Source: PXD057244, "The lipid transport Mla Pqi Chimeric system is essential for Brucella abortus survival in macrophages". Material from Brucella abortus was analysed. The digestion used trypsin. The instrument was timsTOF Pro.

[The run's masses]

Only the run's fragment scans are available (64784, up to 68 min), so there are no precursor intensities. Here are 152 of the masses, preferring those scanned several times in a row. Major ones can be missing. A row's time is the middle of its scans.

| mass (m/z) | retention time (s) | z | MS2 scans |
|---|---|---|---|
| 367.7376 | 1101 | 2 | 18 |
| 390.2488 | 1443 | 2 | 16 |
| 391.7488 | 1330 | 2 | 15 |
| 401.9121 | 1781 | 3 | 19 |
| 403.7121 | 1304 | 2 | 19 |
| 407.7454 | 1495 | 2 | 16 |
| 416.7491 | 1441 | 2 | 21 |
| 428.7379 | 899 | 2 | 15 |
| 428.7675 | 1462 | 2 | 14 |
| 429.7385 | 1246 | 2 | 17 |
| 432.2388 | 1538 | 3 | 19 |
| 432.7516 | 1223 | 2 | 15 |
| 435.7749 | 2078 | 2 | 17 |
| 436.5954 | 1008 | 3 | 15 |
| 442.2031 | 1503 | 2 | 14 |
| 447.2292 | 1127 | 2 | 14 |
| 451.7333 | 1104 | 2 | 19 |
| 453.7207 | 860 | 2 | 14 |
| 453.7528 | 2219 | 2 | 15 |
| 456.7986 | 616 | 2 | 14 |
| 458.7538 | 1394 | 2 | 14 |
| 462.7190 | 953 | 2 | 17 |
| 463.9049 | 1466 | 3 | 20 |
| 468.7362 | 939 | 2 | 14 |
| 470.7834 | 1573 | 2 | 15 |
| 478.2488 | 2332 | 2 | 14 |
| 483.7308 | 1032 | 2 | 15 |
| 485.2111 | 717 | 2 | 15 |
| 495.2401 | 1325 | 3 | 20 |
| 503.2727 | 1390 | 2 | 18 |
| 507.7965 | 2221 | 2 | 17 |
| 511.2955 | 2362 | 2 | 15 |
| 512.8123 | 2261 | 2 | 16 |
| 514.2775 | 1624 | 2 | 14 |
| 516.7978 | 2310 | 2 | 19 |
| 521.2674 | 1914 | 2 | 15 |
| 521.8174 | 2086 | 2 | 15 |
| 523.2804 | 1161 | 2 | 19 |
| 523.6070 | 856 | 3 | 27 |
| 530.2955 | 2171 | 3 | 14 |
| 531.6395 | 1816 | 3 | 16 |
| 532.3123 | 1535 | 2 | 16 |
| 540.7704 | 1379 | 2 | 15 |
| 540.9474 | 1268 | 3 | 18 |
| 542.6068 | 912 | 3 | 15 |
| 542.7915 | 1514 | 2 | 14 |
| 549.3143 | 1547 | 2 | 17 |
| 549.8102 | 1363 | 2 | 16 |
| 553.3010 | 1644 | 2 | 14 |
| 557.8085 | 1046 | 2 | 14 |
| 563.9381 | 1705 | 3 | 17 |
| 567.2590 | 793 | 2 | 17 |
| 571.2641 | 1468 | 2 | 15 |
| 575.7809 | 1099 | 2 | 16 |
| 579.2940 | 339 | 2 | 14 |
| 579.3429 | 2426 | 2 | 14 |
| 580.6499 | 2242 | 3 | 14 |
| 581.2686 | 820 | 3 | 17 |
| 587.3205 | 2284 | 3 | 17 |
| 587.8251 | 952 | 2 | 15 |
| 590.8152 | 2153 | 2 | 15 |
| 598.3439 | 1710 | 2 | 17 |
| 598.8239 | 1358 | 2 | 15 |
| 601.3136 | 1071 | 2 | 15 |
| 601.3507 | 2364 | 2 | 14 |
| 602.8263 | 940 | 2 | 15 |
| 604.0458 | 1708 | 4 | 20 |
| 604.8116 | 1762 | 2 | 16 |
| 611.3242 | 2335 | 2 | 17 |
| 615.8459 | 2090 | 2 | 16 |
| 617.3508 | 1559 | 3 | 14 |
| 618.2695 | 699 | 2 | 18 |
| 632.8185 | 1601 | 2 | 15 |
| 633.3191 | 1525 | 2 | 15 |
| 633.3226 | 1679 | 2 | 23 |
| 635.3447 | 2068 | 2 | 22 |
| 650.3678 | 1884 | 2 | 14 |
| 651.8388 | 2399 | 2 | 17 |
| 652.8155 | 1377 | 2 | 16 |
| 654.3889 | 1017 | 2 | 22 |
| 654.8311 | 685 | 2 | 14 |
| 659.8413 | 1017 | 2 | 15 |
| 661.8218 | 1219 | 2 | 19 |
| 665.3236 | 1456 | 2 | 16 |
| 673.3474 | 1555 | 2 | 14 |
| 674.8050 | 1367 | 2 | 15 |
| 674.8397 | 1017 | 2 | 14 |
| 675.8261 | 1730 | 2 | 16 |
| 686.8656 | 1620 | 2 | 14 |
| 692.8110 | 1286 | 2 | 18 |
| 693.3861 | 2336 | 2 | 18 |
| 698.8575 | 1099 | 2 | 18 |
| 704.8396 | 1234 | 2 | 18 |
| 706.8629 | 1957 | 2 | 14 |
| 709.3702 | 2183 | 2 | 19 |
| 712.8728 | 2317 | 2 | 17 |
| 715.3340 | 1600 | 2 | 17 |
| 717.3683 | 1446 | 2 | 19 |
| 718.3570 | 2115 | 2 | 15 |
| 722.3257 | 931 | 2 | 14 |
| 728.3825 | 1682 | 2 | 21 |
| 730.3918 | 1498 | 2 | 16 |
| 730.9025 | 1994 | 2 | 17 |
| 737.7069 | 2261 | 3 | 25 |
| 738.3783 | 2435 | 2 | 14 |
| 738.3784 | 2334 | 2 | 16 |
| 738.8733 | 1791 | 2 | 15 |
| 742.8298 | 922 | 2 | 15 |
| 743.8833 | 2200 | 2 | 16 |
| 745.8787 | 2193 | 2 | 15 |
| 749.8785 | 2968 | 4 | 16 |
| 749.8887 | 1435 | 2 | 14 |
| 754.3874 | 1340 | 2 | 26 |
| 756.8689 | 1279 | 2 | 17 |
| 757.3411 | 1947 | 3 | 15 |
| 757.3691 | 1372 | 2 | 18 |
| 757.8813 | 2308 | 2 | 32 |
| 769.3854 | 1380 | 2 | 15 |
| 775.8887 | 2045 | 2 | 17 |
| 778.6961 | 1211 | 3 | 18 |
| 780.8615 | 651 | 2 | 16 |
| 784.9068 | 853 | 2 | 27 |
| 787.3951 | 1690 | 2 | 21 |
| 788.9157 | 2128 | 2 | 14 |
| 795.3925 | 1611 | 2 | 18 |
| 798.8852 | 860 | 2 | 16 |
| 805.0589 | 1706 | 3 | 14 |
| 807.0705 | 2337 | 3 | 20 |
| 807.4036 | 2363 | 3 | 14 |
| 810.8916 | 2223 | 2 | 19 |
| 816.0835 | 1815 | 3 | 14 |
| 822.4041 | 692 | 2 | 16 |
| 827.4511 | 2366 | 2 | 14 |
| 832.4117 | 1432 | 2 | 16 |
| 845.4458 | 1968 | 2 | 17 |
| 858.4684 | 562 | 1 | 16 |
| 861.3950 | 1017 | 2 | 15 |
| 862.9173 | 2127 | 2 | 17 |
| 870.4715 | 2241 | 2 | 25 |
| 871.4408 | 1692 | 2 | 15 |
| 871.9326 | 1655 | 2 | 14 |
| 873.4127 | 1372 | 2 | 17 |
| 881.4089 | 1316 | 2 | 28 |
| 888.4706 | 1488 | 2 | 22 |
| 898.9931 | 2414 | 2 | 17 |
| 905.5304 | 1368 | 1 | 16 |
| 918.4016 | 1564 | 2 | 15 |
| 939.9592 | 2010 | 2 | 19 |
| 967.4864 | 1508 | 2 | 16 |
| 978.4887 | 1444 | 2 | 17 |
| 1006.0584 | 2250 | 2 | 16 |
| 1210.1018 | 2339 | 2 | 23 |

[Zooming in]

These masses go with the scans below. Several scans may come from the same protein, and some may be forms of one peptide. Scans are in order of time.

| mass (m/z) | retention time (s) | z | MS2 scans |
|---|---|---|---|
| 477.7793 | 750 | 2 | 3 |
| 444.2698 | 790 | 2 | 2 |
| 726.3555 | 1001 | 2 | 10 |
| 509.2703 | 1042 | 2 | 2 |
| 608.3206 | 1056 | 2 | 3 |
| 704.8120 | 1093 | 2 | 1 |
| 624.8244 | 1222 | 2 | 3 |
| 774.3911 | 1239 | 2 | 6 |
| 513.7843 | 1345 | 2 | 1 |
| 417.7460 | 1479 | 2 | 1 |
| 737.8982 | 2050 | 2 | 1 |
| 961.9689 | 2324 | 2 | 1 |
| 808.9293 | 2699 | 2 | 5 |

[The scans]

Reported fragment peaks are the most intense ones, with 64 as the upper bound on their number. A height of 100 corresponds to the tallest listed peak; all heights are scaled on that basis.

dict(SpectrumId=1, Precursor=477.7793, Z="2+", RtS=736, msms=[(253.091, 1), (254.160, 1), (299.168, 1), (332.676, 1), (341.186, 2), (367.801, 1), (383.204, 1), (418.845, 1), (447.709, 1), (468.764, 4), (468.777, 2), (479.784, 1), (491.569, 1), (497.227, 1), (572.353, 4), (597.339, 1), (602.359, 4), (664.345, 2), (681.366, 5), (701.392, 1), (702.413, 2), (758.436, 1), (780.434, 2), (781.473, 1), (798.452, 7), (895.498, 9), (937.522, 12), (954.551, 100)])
Top candidate: RPELQGVR (0.99)
Ions assigned: 954.551 -> p, 798.452 -> y(7), 681.366 -> b(6), 572.353 -> y(5), 468.777 -> p-H2O++, 780.434 -> b(7), 341.186 -> b(6)++, 664.345 -> b(6)-NH3, 383.204 -> b(3), 701.392 -> y(6), 254.160 -> b(2), 332.676 -> b(6)-NH3++

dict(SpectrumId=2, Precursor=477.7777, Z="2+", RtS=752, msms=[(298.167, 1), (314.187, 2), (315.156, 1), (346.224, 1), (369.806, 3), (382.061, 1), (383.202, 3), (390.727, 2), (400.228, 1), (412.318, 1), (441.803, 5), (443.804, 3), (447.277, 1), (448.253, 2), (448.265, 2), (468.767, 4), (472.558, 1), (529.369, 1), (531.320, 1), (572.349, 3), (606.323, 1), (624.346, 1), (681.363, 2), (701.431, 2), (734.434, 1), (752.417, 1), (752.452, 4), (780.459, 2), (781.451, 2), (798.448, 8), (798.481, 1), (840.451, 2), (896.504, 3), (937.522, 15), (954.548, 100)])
Same precursor as scan 1 and at about the same time. Recurring here: scan 1's b(3), b(6), y(5) and y(7).
Top candidate: RPELQGVR (0.90)
Ions assigned: 954.548 -> p, 798.448 -> y(7), 468.767 -> p-H2O++, 572.349 -> y(5), 383.202 -> b(3), 681.363 -> b(6), 390.727 -> b(7)++, 314.187 -> y(3)-NH3, 624.346 -> b(5)

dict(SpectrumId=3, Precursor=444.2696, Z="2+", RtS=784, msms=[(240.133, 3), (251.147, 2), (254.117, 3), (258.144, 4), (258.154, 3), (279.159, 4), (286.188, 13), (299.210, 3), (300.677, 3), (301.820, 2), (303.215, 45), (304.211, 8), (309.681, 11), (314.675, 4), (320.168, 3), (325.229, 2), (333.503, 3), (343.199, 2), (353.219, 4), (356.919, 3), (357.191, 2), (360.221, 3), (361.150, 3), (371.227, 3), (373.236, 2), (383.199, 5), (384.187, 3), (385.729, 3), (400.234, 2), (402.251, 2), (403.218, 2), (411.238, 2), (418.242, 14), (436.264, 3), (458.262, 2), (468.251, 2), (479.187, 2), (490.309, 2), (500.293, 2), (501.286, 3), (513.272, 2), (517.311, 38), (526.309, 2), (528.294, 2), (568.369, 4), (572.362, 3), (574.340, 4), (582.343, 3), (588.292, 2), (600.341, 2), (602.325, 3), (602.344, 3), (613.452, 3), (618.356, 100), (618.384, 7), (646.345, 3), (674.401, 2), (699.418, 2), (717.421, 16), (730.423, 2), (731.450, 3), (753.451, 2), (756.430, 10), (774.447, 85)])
Top candidate: LGVTVDKR (0.99)
Ions assigned: 618.356 -> y(5), 774.447 -> y(7), 303.215 -> y(2), 517.311 -> y(4), 717.421 -> y(6), 418.242 -> y(3), 286.188 -> y(2)-NH3, 309.681 -> y(5)++, 756.430 -> y(7)-H2O, 353.219 -> b(4)-H2O, 258.144 -> GVT internal, 371.227 -> b(4), 240.133 -> GVT-H2O internal, 300.677 -> y(5)-H2O++, 400.234 -> y(3)-H2O, 600.341 -> y(5)-H2O, 343.199 -> VDK internal, 699.418 -> y(6)-H2O

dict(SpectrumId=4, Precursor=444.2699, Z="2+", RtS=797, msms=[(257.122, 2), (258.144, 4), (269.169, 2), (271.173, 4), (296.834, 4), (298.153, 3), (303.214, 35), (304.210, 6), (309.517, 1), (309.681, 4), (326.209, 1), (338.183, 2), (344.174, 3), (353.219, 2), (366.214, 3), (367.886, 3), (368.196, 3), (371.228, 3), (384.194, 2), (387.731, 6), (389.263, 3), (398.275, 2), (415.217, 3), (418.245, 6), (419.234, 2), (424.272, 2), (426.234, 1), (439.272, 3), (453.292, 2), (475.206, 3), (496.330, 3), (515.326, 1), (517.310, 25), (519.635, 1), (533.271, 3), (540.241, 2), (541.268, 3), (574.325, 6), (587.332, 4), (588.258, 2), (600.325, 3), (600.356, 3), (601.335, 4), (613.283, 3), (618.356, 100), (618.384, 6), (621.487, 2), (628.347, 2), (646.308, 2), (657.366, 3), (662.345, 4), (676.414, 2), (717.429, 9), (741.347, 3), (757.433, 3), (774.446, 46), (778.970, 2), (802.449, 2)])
Same precursor as scan 3 and at about the same time. Recurring here: scan 3's b(4), y(2), y(3), y(4), y(5), y(5)++, y(6) and y(7).
Top candidate: LGVTVDKR (0.99)
Ions assigned: 618.356 -> y(5), 774.446 -> y(7), 303.214 -> y(2), 517.310 -> y(4), 717.429 -> y(6), 418.245 -> y(3), 387.731 -> y(7)++, 309.681 -> y(5)++, 258.144 -> GVT internal, 601.335 -> y(5)-NH3, 600.356 -> y(5)-H2O, 371.228 -> b(4), 415.217 -> VTVD internal, 757.433 -> y(7)-NH3, 353.219 -> b(4)-H2O

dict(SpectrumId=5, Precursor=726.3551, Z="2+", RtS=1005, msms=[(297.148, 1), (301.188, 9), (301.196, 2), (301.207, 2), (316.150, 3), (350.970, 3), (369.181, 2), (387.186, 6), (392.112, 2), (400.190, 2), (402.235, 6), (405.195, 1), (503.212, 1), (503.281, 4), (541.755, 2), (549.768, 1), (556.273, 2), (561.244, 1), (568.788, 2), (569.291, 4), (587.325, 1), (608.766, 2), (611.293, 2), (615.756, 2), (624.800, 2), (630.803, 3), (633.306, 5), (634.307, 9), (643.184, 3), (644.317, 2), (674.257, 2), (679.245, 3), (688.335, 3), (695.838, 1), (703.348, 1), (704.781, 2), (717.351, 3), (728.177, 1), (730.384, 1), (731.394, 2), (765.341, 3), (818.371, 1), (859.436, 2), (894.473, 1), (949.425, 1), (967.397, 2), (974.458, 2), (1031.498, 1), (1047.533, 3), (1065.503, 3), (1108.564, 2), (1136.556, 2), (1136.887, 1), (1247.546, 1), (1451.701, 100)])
Top candidate: not identified

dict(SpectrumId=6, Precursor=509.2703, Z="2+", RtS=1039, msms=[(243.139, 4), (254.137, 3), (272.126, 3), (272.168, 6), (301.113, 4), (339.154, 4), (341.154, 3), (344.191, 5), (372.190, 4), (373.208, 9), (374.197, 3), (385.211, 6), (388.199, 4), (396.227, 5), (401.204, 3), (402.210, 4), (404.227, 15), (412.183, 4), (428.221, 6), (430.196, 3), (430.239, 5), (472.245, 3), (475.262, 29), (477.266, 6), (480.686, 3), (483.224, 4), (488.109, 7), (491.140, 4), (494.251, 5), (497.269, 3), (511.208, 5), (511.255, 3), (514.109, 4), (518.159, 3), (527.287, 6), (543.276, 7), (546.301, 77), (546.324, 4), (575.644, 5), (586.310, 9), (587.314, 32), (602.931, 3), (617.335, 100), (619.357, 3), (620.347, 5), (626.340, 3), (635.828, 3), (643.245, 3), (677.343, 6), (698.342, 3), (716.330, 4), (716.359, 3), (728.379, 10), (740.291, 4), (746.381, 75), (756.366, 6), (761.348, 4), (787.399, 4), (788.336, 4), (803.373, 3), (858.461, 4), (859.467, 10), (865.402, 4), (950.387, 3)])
Top candidate: SAIEAAASAAR (0.99)
Ions assigned: 617.335 -> y(7), 546.301 -> y(6), 746.381 -> y(8), 475.262 -> y(5), 404.227 -> y(4), 728.379 -> y(8)-H2O, 859.467 -> y(9), 373.208 -> a(4), 543.276 -> b(6), 385.211 -> AIEA internal, 430.239 -> y(9)++, 272.126 -> EAA internal, 472.245 -> b(5), 401.204 -> b(4)

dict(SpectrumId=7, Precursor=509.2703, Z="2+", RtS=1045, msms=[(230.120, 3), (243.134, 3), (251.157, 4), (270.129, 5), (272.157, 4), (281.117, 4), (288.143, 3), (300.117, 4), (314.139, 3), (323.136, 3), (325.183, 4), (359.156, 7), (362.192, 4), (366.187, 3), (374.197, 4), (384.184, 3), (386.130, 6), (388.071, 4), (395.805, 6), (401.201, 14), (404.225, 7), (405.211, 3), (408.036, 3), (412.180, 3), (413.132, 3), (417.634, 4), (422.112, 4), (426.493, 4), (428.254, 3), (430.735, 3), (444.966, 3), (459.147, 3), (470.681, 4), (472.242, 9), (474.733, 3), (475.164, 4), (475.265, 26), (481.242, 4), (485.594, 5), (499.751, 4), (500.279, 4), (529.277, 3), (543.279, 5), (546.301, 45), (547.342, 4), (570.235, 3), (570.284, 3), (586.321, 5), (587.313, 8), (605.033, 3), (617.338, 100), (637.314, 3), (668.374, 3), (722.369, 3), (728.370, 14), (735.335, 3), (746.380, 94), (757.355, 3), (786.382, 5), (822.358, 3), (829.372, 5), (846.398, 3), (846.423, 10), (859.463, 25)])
The same precursor as scan 6 and at about the same time. The peaks in common include that scan's b(5), b(6), y(4), y(5), y(6), y(7), y(8) and y(9).
Top candidate: SAIEAAASAAR (0.99)
Ions assigned: 617.338 -> y(7), 746.380 -> y(8), 546.301 -> y(6), 475.265 -> y(5), 859.463 -> y(9), 401.201 -> b(4), 728.370 -> y(8)-H2O, 472.242 -> b(5), 404.225 -> y(4), 543.279 -> b(6), 272.157 -> b(3), 243.134 -> IE internal, 529.277 -> y(6)-NH3

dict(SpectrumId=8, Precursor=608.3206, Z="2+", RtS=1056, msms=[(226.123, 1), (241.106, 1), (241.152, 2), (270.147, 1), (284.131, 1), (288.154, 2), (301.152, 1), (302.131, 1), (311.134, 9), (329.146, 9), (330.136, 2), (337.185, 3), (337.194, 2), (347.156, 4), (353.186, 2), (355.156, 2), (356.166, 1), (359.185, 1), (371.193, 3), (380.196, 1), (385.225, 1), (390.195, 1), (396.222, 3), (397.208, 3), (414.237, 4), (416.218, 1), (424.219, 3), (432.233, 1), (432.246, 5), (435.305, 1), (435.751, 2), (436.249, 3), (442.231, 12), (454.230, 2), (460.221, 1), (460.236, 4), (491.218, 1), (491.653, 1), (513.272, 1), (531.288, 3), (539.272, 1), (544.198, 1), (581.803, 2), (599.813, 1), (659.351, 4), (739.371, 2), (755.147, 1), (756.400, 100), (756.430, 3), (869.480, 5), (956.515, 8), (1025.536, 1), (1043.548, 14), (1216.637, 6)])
Top candidate: ATSSLPQEVQR (0.99)
Ions assigned: 756.400 -> y(6), 1043.548 -> y(9), 442.231 -> b(5)-H2O, 329.146 -> b(4)-H2O, 956.515 -> y(8), 869.480 -> y(7), 432.246 -> a(5), 659.351 -> y(5), 460.236 -> b(5), 347.156 -> b(4), 531.288 -> y(4), 739.371 -> y(6)-NH3, 288.154 -> SSL internal, 454.230 -> PQEV internal, 1025.536 -> y(9)-H2O, 513.272 -> y(4)-H2O, 270.147 -> SSL-H2O internal

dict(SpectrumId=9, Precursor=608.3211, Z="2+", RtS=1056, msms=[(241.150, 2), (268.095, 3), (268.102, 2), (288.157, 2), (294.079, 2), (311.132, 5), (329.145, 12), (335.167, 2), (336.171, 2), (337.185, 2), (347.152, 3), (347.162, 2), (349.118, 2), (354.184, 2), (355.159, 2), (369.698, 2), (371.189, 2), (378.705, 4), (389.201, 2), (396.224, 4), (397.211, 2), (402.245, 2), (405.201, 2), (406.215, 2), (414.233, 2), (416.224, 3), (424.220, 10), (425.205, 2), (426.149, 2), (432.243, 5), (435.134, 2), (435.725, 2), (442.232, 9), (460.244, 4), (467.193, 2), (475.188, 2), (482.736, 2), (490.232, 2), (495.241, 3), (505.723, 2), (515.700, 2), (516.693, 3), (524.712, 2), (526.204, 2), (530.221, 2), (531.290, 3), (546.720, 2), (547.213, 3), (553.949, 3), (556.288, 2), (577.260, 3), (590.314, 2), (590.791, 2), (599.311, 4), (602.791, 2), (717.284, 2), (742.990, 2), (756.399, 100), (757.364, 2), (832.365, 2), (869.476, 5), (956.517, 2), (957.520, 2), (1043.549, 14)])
Same precursor as scan 8 and at about the same time. The peaks in common include that scan's b(4), b(5), y(4), y(6), y(7), y(8) and y(9).
Top candidate: ATSSLPQEVQR (0.99)
Ions assigned: 756.399 -> y(6), 1043.549 -> y(9), 329.145 -> b(4)-H2O, 442.232 -> b(5)-H2O, 432.243 -> a(5), 869.476 -> y(7), 378.705 -> y(6)++, 599.311 -> p-H2O++, 460.244 -> b(5), 347.152 -> b(4), 531.290 -> y(4), 369.698 -> y(6)-H2O++, 956.517 -> y(8), 288.157 -> SSL internal, 389.201 -> TSSL internal, 402.245 -> y(3), 355.159 -> PQE internal

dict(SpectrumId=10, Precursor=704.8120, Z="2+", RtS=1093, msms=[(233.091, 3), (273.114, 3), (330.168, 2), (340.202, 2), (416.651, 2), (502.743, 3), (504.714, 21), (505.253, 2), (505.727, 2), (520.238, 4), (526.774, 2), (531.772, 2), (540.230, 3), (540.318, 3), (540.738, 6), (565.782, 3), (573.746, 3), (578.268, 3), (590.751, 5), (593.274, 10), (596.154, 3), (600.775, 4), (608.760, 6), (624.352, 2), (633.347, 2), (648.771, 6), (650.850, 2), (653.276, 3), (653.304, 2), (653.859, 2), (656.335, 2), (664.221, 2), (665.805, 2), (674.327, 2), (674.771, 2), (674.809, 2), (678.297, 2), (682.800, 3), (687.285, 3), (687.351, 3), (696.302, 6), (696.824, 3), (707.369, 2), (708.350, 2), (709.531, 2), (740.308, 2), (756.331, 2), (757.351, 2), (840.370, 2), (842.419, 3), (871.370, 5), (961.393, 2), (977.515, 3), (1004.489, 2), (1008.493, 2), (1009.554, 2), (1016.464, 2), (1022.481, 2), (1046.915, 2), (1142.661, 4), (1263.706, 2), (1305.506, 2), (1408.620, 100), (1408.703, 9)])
Top candidate: LDTAHDYMESAR (0.99)
Ions assigned: 1408.620 -> p, 504.714 -> y(8)++, 593.274 -> y(5), 696.302 -> p-NH3++, 608.760 -> b(11)-H2O++, 590.751 -> y(10)++, 871.370 -> y(7), 653.276 -> b(6), 540.230 -> y(9)++, 330.168 -> b(3), 756.331 -> y(6)

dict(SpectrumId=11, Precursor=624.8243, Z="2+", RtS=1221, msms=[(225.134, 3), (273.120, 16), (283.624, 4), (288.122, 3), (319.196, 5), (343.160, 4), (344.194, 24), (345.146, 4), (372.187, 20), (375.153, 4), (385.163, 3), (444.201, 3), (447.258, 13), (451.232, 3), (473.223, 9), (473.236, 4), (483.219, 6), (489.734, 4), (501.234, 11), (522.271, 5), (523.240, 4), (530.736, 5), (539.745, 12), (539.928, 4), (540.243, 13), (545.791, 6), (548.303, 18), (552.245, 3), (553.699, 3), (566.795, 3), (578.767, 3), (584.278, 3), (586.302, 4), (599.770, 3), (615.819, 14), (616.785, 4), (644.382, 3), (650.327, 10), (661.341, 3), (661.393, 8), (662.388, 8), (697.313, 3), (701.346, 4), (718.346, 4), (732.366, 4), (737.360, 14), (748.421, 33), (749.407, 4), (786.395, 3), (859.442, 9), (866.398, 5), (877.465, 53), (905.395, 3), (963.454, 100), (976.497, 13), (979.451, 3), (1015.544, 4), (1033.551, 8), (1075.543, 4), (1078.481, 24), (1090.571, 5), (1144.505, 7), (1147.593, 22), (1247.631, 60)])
Top candidate: TGGGVESLTQATK (0.99)
Ions assigned: 877.465 -> y(8), 748.421 -> y(7), 344.194 -> a(5), 1147.593 -> y(12), 372.187 -> b(5), 548.303 -> y(5), 273.120 -> b(4), 615.819 -> p-H2O++, 447.258 -> y(4), 501.234 -> b(6), 859.442 -> y(8)-H2O, 1033.551 -> y(10), 661.393 -> y(6), 545.791 -> y(11)++, 483.219 -> b(6)-H2O, 319.196 -> y(3), 1090.571 -> y(11), 343.160 -> GGVE internal, 1015.544 -> y(10)-H2O, 701.346 -> b(8), 473.236 -> a(6)

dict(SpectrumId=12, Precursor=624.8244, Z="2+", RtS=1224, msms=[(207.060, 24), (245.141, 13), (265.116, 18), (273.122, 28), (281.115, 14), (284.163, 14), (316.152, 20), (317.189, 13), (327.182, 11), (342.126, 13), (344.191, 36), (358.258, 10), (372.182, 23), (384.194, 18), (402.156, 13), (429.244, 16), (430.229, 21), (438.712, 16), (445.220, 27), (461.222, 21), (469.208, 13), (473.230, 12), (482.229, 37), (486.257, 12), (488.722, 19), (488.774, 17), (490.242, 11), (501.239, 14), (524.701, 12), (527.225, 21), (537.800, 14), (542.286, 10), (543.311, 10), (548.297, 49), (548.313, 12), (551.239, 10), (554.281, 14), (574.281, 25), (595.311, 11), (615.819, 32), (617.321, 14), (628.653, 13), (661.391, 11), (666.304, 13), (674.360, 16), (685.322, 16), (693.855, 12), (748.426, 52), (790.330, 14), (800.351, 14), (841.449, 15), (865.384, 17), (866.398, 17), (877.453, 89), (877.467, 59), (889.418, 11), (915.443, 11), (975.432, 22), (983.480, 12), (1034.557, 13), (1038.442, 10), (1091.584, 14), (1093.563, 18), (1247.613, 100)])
Same precursor as scan 11 and at about the same time. Shared peaks include scan 11's b(4), b(5), b(6), y(5), y(6), y(7) and y(8).
Top candidate: TGGGVESLTQATK (0.90)
Ions assigned: 877.467 -> y(8), 748.426 -> y(7), 548.297 -> y(5), 615.819 -> p-H2O++, 273.122 -> b(4), 372.182 -> b(5), 430.229 -> y(4)-NH3, 316.152 -> VES internal, 488.774 -> y(9)++, 429.244 -> y(4)-H2O, 501.239 -> b(6), 983.480 -> b(11)-H2O, 661.391 -> y(6)

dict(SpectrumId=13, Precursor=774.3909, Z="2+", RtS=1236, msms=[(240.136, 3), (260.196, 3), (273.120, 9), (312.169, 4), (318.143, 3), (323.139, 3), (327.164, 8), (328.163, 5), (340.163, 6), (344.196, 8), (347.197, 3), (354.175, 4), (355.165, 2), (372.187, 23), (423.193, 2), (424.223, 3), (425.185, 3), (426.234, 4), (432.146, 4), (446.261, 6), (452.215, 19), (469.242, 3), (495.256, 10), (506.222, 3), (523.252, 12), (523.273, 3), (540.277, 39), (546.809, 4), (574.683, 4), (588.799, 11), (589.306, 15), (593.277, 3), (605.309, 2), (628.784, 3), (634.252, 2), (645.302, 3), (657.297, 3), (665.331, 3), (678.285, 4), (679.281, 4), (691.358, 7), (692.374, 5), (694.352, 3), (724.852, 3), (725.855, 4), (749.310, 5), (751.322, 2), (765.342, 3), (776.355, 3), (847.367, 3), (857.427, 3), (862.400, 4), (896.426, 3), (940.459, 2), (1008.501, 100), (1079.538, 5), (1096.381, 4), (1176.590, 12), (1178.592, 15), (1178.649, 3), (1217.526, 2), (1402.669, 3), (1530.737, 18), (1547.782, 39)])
Top candidate: VTGNPAPGYTSGDAIK (0.99)
Ions assigned: 1008.501 -> y(10), 540.277 -> b(6), 372.187 -> b(4), 452.215 -> b(5)-NH3, 589.306 -> y(12)++ iso1, 523.252 -> b(6)-NH3, 1176.590 -> y(12), 588.799 -> y(12)++, 273.120 -> TGN internal, 691.358 -> y(7), 446.261 -> y(4), 340.163 -> GNPA internal, 1079.538 -> y(11), 354.175 -> b(4)-H2O, 694.352 -> b(8), 318.143 -> PGY internal, 260.196 -> y(2), 469.242 -> b(5), 665.331 -> y(14)-H2O++, 724.852 -> y(15)++, 240.136 -> b(3)-H2O, 506.222 -> PGYTS internal, 355.165 -> b(4)-NH3, 940.459 -> b(10)-H2O

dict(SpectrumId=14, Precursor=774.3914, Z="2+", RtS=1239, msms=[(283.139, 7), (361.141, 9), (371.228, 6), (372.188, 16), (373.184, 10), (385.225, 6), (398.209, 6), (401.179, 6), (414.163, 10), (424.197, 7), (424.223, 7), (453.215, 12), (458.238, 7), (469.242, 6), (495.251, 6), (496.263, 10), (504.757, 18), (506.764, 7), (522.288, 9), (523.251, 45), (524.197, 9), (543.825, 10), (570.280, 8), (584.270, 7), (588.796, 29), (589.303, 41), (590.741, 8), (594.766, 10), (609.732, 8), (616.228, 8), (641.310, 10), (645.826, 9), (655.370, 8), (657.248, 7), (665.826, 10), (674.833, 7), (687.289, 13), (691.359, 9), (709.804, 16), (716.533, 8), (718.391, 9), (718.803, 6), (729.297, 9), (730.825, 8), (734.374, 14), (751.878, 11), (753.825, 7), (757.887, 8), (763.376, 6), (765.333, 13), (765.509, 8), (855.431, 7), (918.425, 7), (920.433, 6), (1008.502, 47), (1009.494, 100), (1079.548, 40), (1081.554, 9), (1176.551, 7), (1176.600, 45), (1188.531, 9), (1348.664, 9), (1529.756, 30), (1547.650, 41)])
The same precursor as scan 13 and at about the same time. The peaks in common include scan 13's b(4), b(5), y(7), y(10), y(11), y(12) and y(12)++.
Top candidate: VTGNPAPGYTSGDAIK (0.90)
Ions assigned: 1008.502 -> y(10), 1176.600 -> y(12), 523.251 -> b(6)-NH3, 589.303 -> y(12)++ iso1, 1079.548 -> y(11), 588.796 -> y(12)++, 504.757 -> y(10)++, 372.188 -> b(4), 665.826 -> y(14)-NH3++, 645.826 -> y(13)++, 691.359 -> y(7), 283.139 -> NPA internal, 469.242 -> b(5)

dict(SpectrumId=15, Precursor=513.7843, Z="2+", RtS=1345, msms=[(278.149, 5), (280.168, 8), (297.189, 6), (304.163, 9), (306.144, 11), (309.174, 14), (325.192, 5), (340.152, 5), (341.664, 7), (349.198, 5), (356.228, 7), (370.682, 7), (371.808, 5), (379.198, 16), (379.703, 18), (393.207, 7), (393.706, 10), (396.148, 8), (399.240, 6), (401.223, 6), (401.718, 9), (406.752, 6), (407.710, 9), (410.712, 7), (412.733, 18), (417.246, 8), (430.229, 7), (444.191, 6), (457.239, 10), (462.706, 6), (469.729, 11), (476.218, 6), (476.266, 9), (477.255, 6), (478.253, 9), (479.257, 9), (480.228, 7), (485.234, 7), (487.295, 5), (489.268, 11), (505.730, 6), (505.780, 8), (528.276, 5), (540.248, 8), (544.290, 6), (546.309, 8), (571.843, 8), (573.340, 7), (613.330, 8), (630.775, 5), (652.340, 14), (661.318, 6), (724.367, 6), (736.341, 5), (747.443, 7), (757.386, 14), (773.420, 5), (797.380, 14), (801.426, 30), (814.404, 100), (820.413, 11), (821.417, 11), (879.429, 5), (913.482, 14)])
Top candidate: IVGPDQLER (0.99)
Ions assigned: 814.404 -> y(7), 379.198 -> y(6)++, 913.482 -> y(8), 797.380 -> y(7)-NH3, 757.386 -> y(6), 457.239 -> y(8)++, 407.710 -> y(7)++, 304.163 -> y(2), 417.246 -> y(3), 370.682 -> y(6)-NH3++, 399.240 -> y(3)-H2O, 528.276 -> y(4)-NH3

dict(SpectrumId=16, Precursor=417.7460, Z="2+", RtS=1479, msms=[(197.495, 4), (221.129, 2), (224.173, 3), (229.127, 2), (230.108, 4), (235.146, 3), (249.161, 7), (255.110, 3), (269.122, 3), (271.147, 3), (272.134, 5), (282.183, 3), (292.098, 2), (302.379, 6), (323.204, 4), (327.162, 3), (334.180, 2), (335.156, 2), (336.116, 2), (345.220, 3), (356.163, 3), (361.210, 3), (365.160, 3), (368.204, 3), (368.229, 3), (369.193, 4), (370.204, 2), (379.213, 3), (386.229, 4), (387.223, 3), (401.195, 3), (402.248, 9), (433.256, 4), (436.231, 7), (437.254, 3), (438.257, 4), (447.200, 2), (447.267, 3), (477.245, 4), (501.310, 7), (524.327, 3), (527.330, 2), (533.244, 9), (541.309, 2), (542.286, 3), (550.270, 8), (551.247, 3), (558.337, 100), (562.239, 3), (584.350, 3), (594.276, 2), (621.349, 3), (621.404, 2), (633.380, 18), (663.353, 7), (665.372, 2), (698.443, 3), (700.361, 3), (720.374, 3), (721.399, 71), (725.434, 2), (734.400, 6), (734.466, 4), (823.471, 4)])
Top candidate: LYGVLNR (0.90)
Ions assigned: 558.337 -> y(5), 721.399 -> y(6), 402.248 -> y(3), 249.161 -> a(2), 501.310 -> y(4), 272.134 -> y(2)-NH3, 361.210 -> y(6)++, 541.309 -> y(5)-NH3, 334.180 -> b(3)

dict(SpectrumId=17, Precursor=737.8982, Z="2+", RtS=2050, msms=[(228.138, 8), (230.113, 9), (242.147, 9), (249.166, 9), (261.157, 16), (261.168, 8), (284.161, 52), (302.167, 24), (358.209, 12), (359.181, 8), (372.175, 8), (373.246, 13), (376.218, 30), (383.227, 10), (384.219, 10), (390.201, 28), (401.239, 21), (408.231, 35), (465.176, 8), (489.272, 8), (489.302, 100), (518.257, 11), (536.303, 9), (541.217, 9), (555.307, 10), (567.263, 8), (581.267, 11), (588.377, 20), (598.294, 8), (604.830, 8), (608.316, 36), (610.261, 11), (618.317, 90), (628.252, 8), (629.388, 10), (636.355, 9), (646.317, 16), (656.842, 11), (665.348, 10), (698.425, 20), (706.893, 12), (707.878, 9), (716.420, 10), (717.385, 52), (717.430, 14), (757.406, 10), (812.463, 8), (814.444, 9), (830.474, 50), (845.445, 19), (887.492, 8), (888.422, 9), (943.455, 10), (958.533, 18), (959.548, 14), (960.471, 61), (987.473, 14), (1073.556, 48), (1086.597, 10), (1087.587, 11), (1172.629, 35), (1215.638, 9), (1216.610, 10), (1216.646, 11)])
Top candidate: TTVVLDQVSENIR isolated at M+1 (0.99)
Ions assigned: 618.317 -> y(5), 960.471 -> y(8), 284.161 -> b(3)-H2O, 717.385 -> y(6), 1073.556 -> y(9), 1172.629 -> y(10), 302.167 -> b(3), 401.239 -> b(4), 845.445 -> y(7), 373.246 -> a(4), 943.455 -> y(8)-NH3, 757.406 -> b(7), 383.227 -> b(4)-H2O, 636.355 -> y(11)++

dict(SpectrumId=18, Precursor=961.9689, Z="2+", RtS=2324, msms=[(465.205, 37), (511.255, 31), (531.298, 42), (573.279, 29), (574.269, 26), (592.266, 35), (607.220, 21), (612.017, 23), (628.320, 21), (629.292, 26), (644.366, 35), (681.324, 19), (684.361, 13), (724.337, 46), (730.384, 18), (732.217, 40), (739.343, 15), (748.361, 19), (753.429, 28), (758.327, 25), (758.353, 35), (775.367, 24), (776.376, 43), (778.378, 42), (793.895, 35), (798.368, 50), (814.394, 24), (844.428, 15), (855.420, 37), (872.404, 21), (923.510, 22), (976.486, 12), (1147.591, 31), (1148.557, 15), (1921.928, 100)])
Top candidate: TTFDPNVPQYDIQLDR isolated at M+1 (0.70) or none of these (0.30)
Ions assigned: 776.376 -> b(7) iso1, 531.298 -> y(4), 778.378 -> y(13)-NH3++, 465.205 -> b(4), 644.366 -> y(5), 1147.591 -> y(9), 758.327 -> b(7)-NH3, 775.367 -> b(7), 872.404 -> b(8), 844.428 -> a(8)

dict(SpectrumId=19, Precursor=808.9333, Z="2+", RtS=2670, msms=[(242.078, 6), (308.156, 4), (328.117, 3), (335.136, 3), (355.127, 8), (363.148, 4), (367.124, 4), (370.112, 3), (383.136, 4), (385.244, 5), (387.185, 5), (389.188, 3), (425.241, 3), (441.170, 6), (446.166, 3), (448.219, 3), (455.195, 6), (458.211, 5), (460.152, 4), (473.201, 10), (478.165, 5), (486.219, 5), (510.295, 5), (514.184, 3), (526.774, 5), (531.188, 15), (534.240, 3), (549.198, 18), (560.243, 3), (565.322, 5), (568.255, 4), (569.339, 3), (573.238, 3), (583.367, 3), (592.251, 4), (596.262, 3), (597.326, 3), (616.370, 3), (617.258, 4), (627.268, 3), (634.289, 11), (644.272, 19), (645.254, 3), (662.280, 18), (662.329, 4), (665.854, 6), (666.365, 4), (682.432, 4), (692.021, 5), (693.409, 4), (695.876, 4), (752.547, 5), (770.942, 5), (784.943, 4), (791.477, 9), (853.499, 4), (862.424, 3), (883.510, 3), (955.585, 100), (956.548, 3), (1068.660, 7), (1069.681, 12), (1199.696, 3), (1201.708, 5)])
Top candidate: ADSGSMIPLDALVTVK (0.60) or none of these (0.40)
Ions assigned: 955.585 -> y(9), 644.272 -> b(7)-H2O, 662.280 -> b(7), 549.198 -> b(6), 531.188 -> b(6)-H2O, 634.289 -> a(7), 1068.660 -> y(10), 385.244 -> ALVT internal, 1199.696 -> y(11)

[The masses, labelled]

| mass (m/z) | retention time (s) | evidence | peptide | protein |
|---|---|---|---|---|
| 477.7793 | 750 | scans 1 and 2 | RPELQGVR | Efflux pump membrane transporter (Q57F66) |
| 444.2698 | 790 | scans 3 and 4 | LGVTVDKR | Efflux pump membrane transporter (Q57F66) |
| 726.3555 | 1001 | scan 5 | unassigned | - |
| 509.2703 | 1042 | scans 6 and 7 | SAIEAAASAAR | Efflux pump membrane transporter (Q57F66) |
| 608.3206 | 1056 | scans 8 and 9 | ATSSLPQEVQR | Efflux pump membrane transporter (Q57F66) |
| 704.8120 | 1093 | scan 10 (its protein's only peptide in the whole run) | LDTAHDYMESAR | Two component response regulator (Q579L9) (rests on one peptide) |
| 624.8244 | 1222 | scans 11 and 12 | TGGGVESLTQATK | Efflux pump membrane transporter (Q57F66) |
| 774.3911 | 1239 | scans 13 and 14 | VTGNPAPGYTSGDAIK | Efflux pump membrane transporter (Q57F66) |
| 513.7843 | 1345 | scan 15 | IVGPDQLER | Efflux pump membrane transporter (Q57F66) |
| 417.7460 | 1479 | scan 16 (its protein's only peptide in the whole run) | LYGVLNR | Glutathione S-transferase family protein (Q57EB4) (rests on one peptide) |
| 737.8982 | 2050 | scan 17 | TTVVLDQVSENIR isolated at M+1 | Efflux pump membrane transporter (Q57F66) |
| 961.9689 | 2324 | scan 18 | TTFDPNVPQYDIQLDR isolated at M+1 (uncertain) | Efflux pump membrane transporter (Q57F66), if the peptide is right |
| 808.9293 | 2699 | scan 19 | ADSGSMIPLDALVTVK (uncertain) | Efflux pump membrane transporter (Q57F66), if the peptide is right |

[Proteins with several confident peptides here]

- Scans 1, 2, 3, 4, 6, 7, 8, 9, 11, 12, 13, 14, 15 and 17: 8 peptides of Efflux pump membrane transporter (BruAb1_0318, Q57F66). These scans cover residues 114-132, 584-596, 685-697, 706-713, 806-814, 823-838 and 955-965 of its 1051 residues. Scans 18 and 19 may belong here too.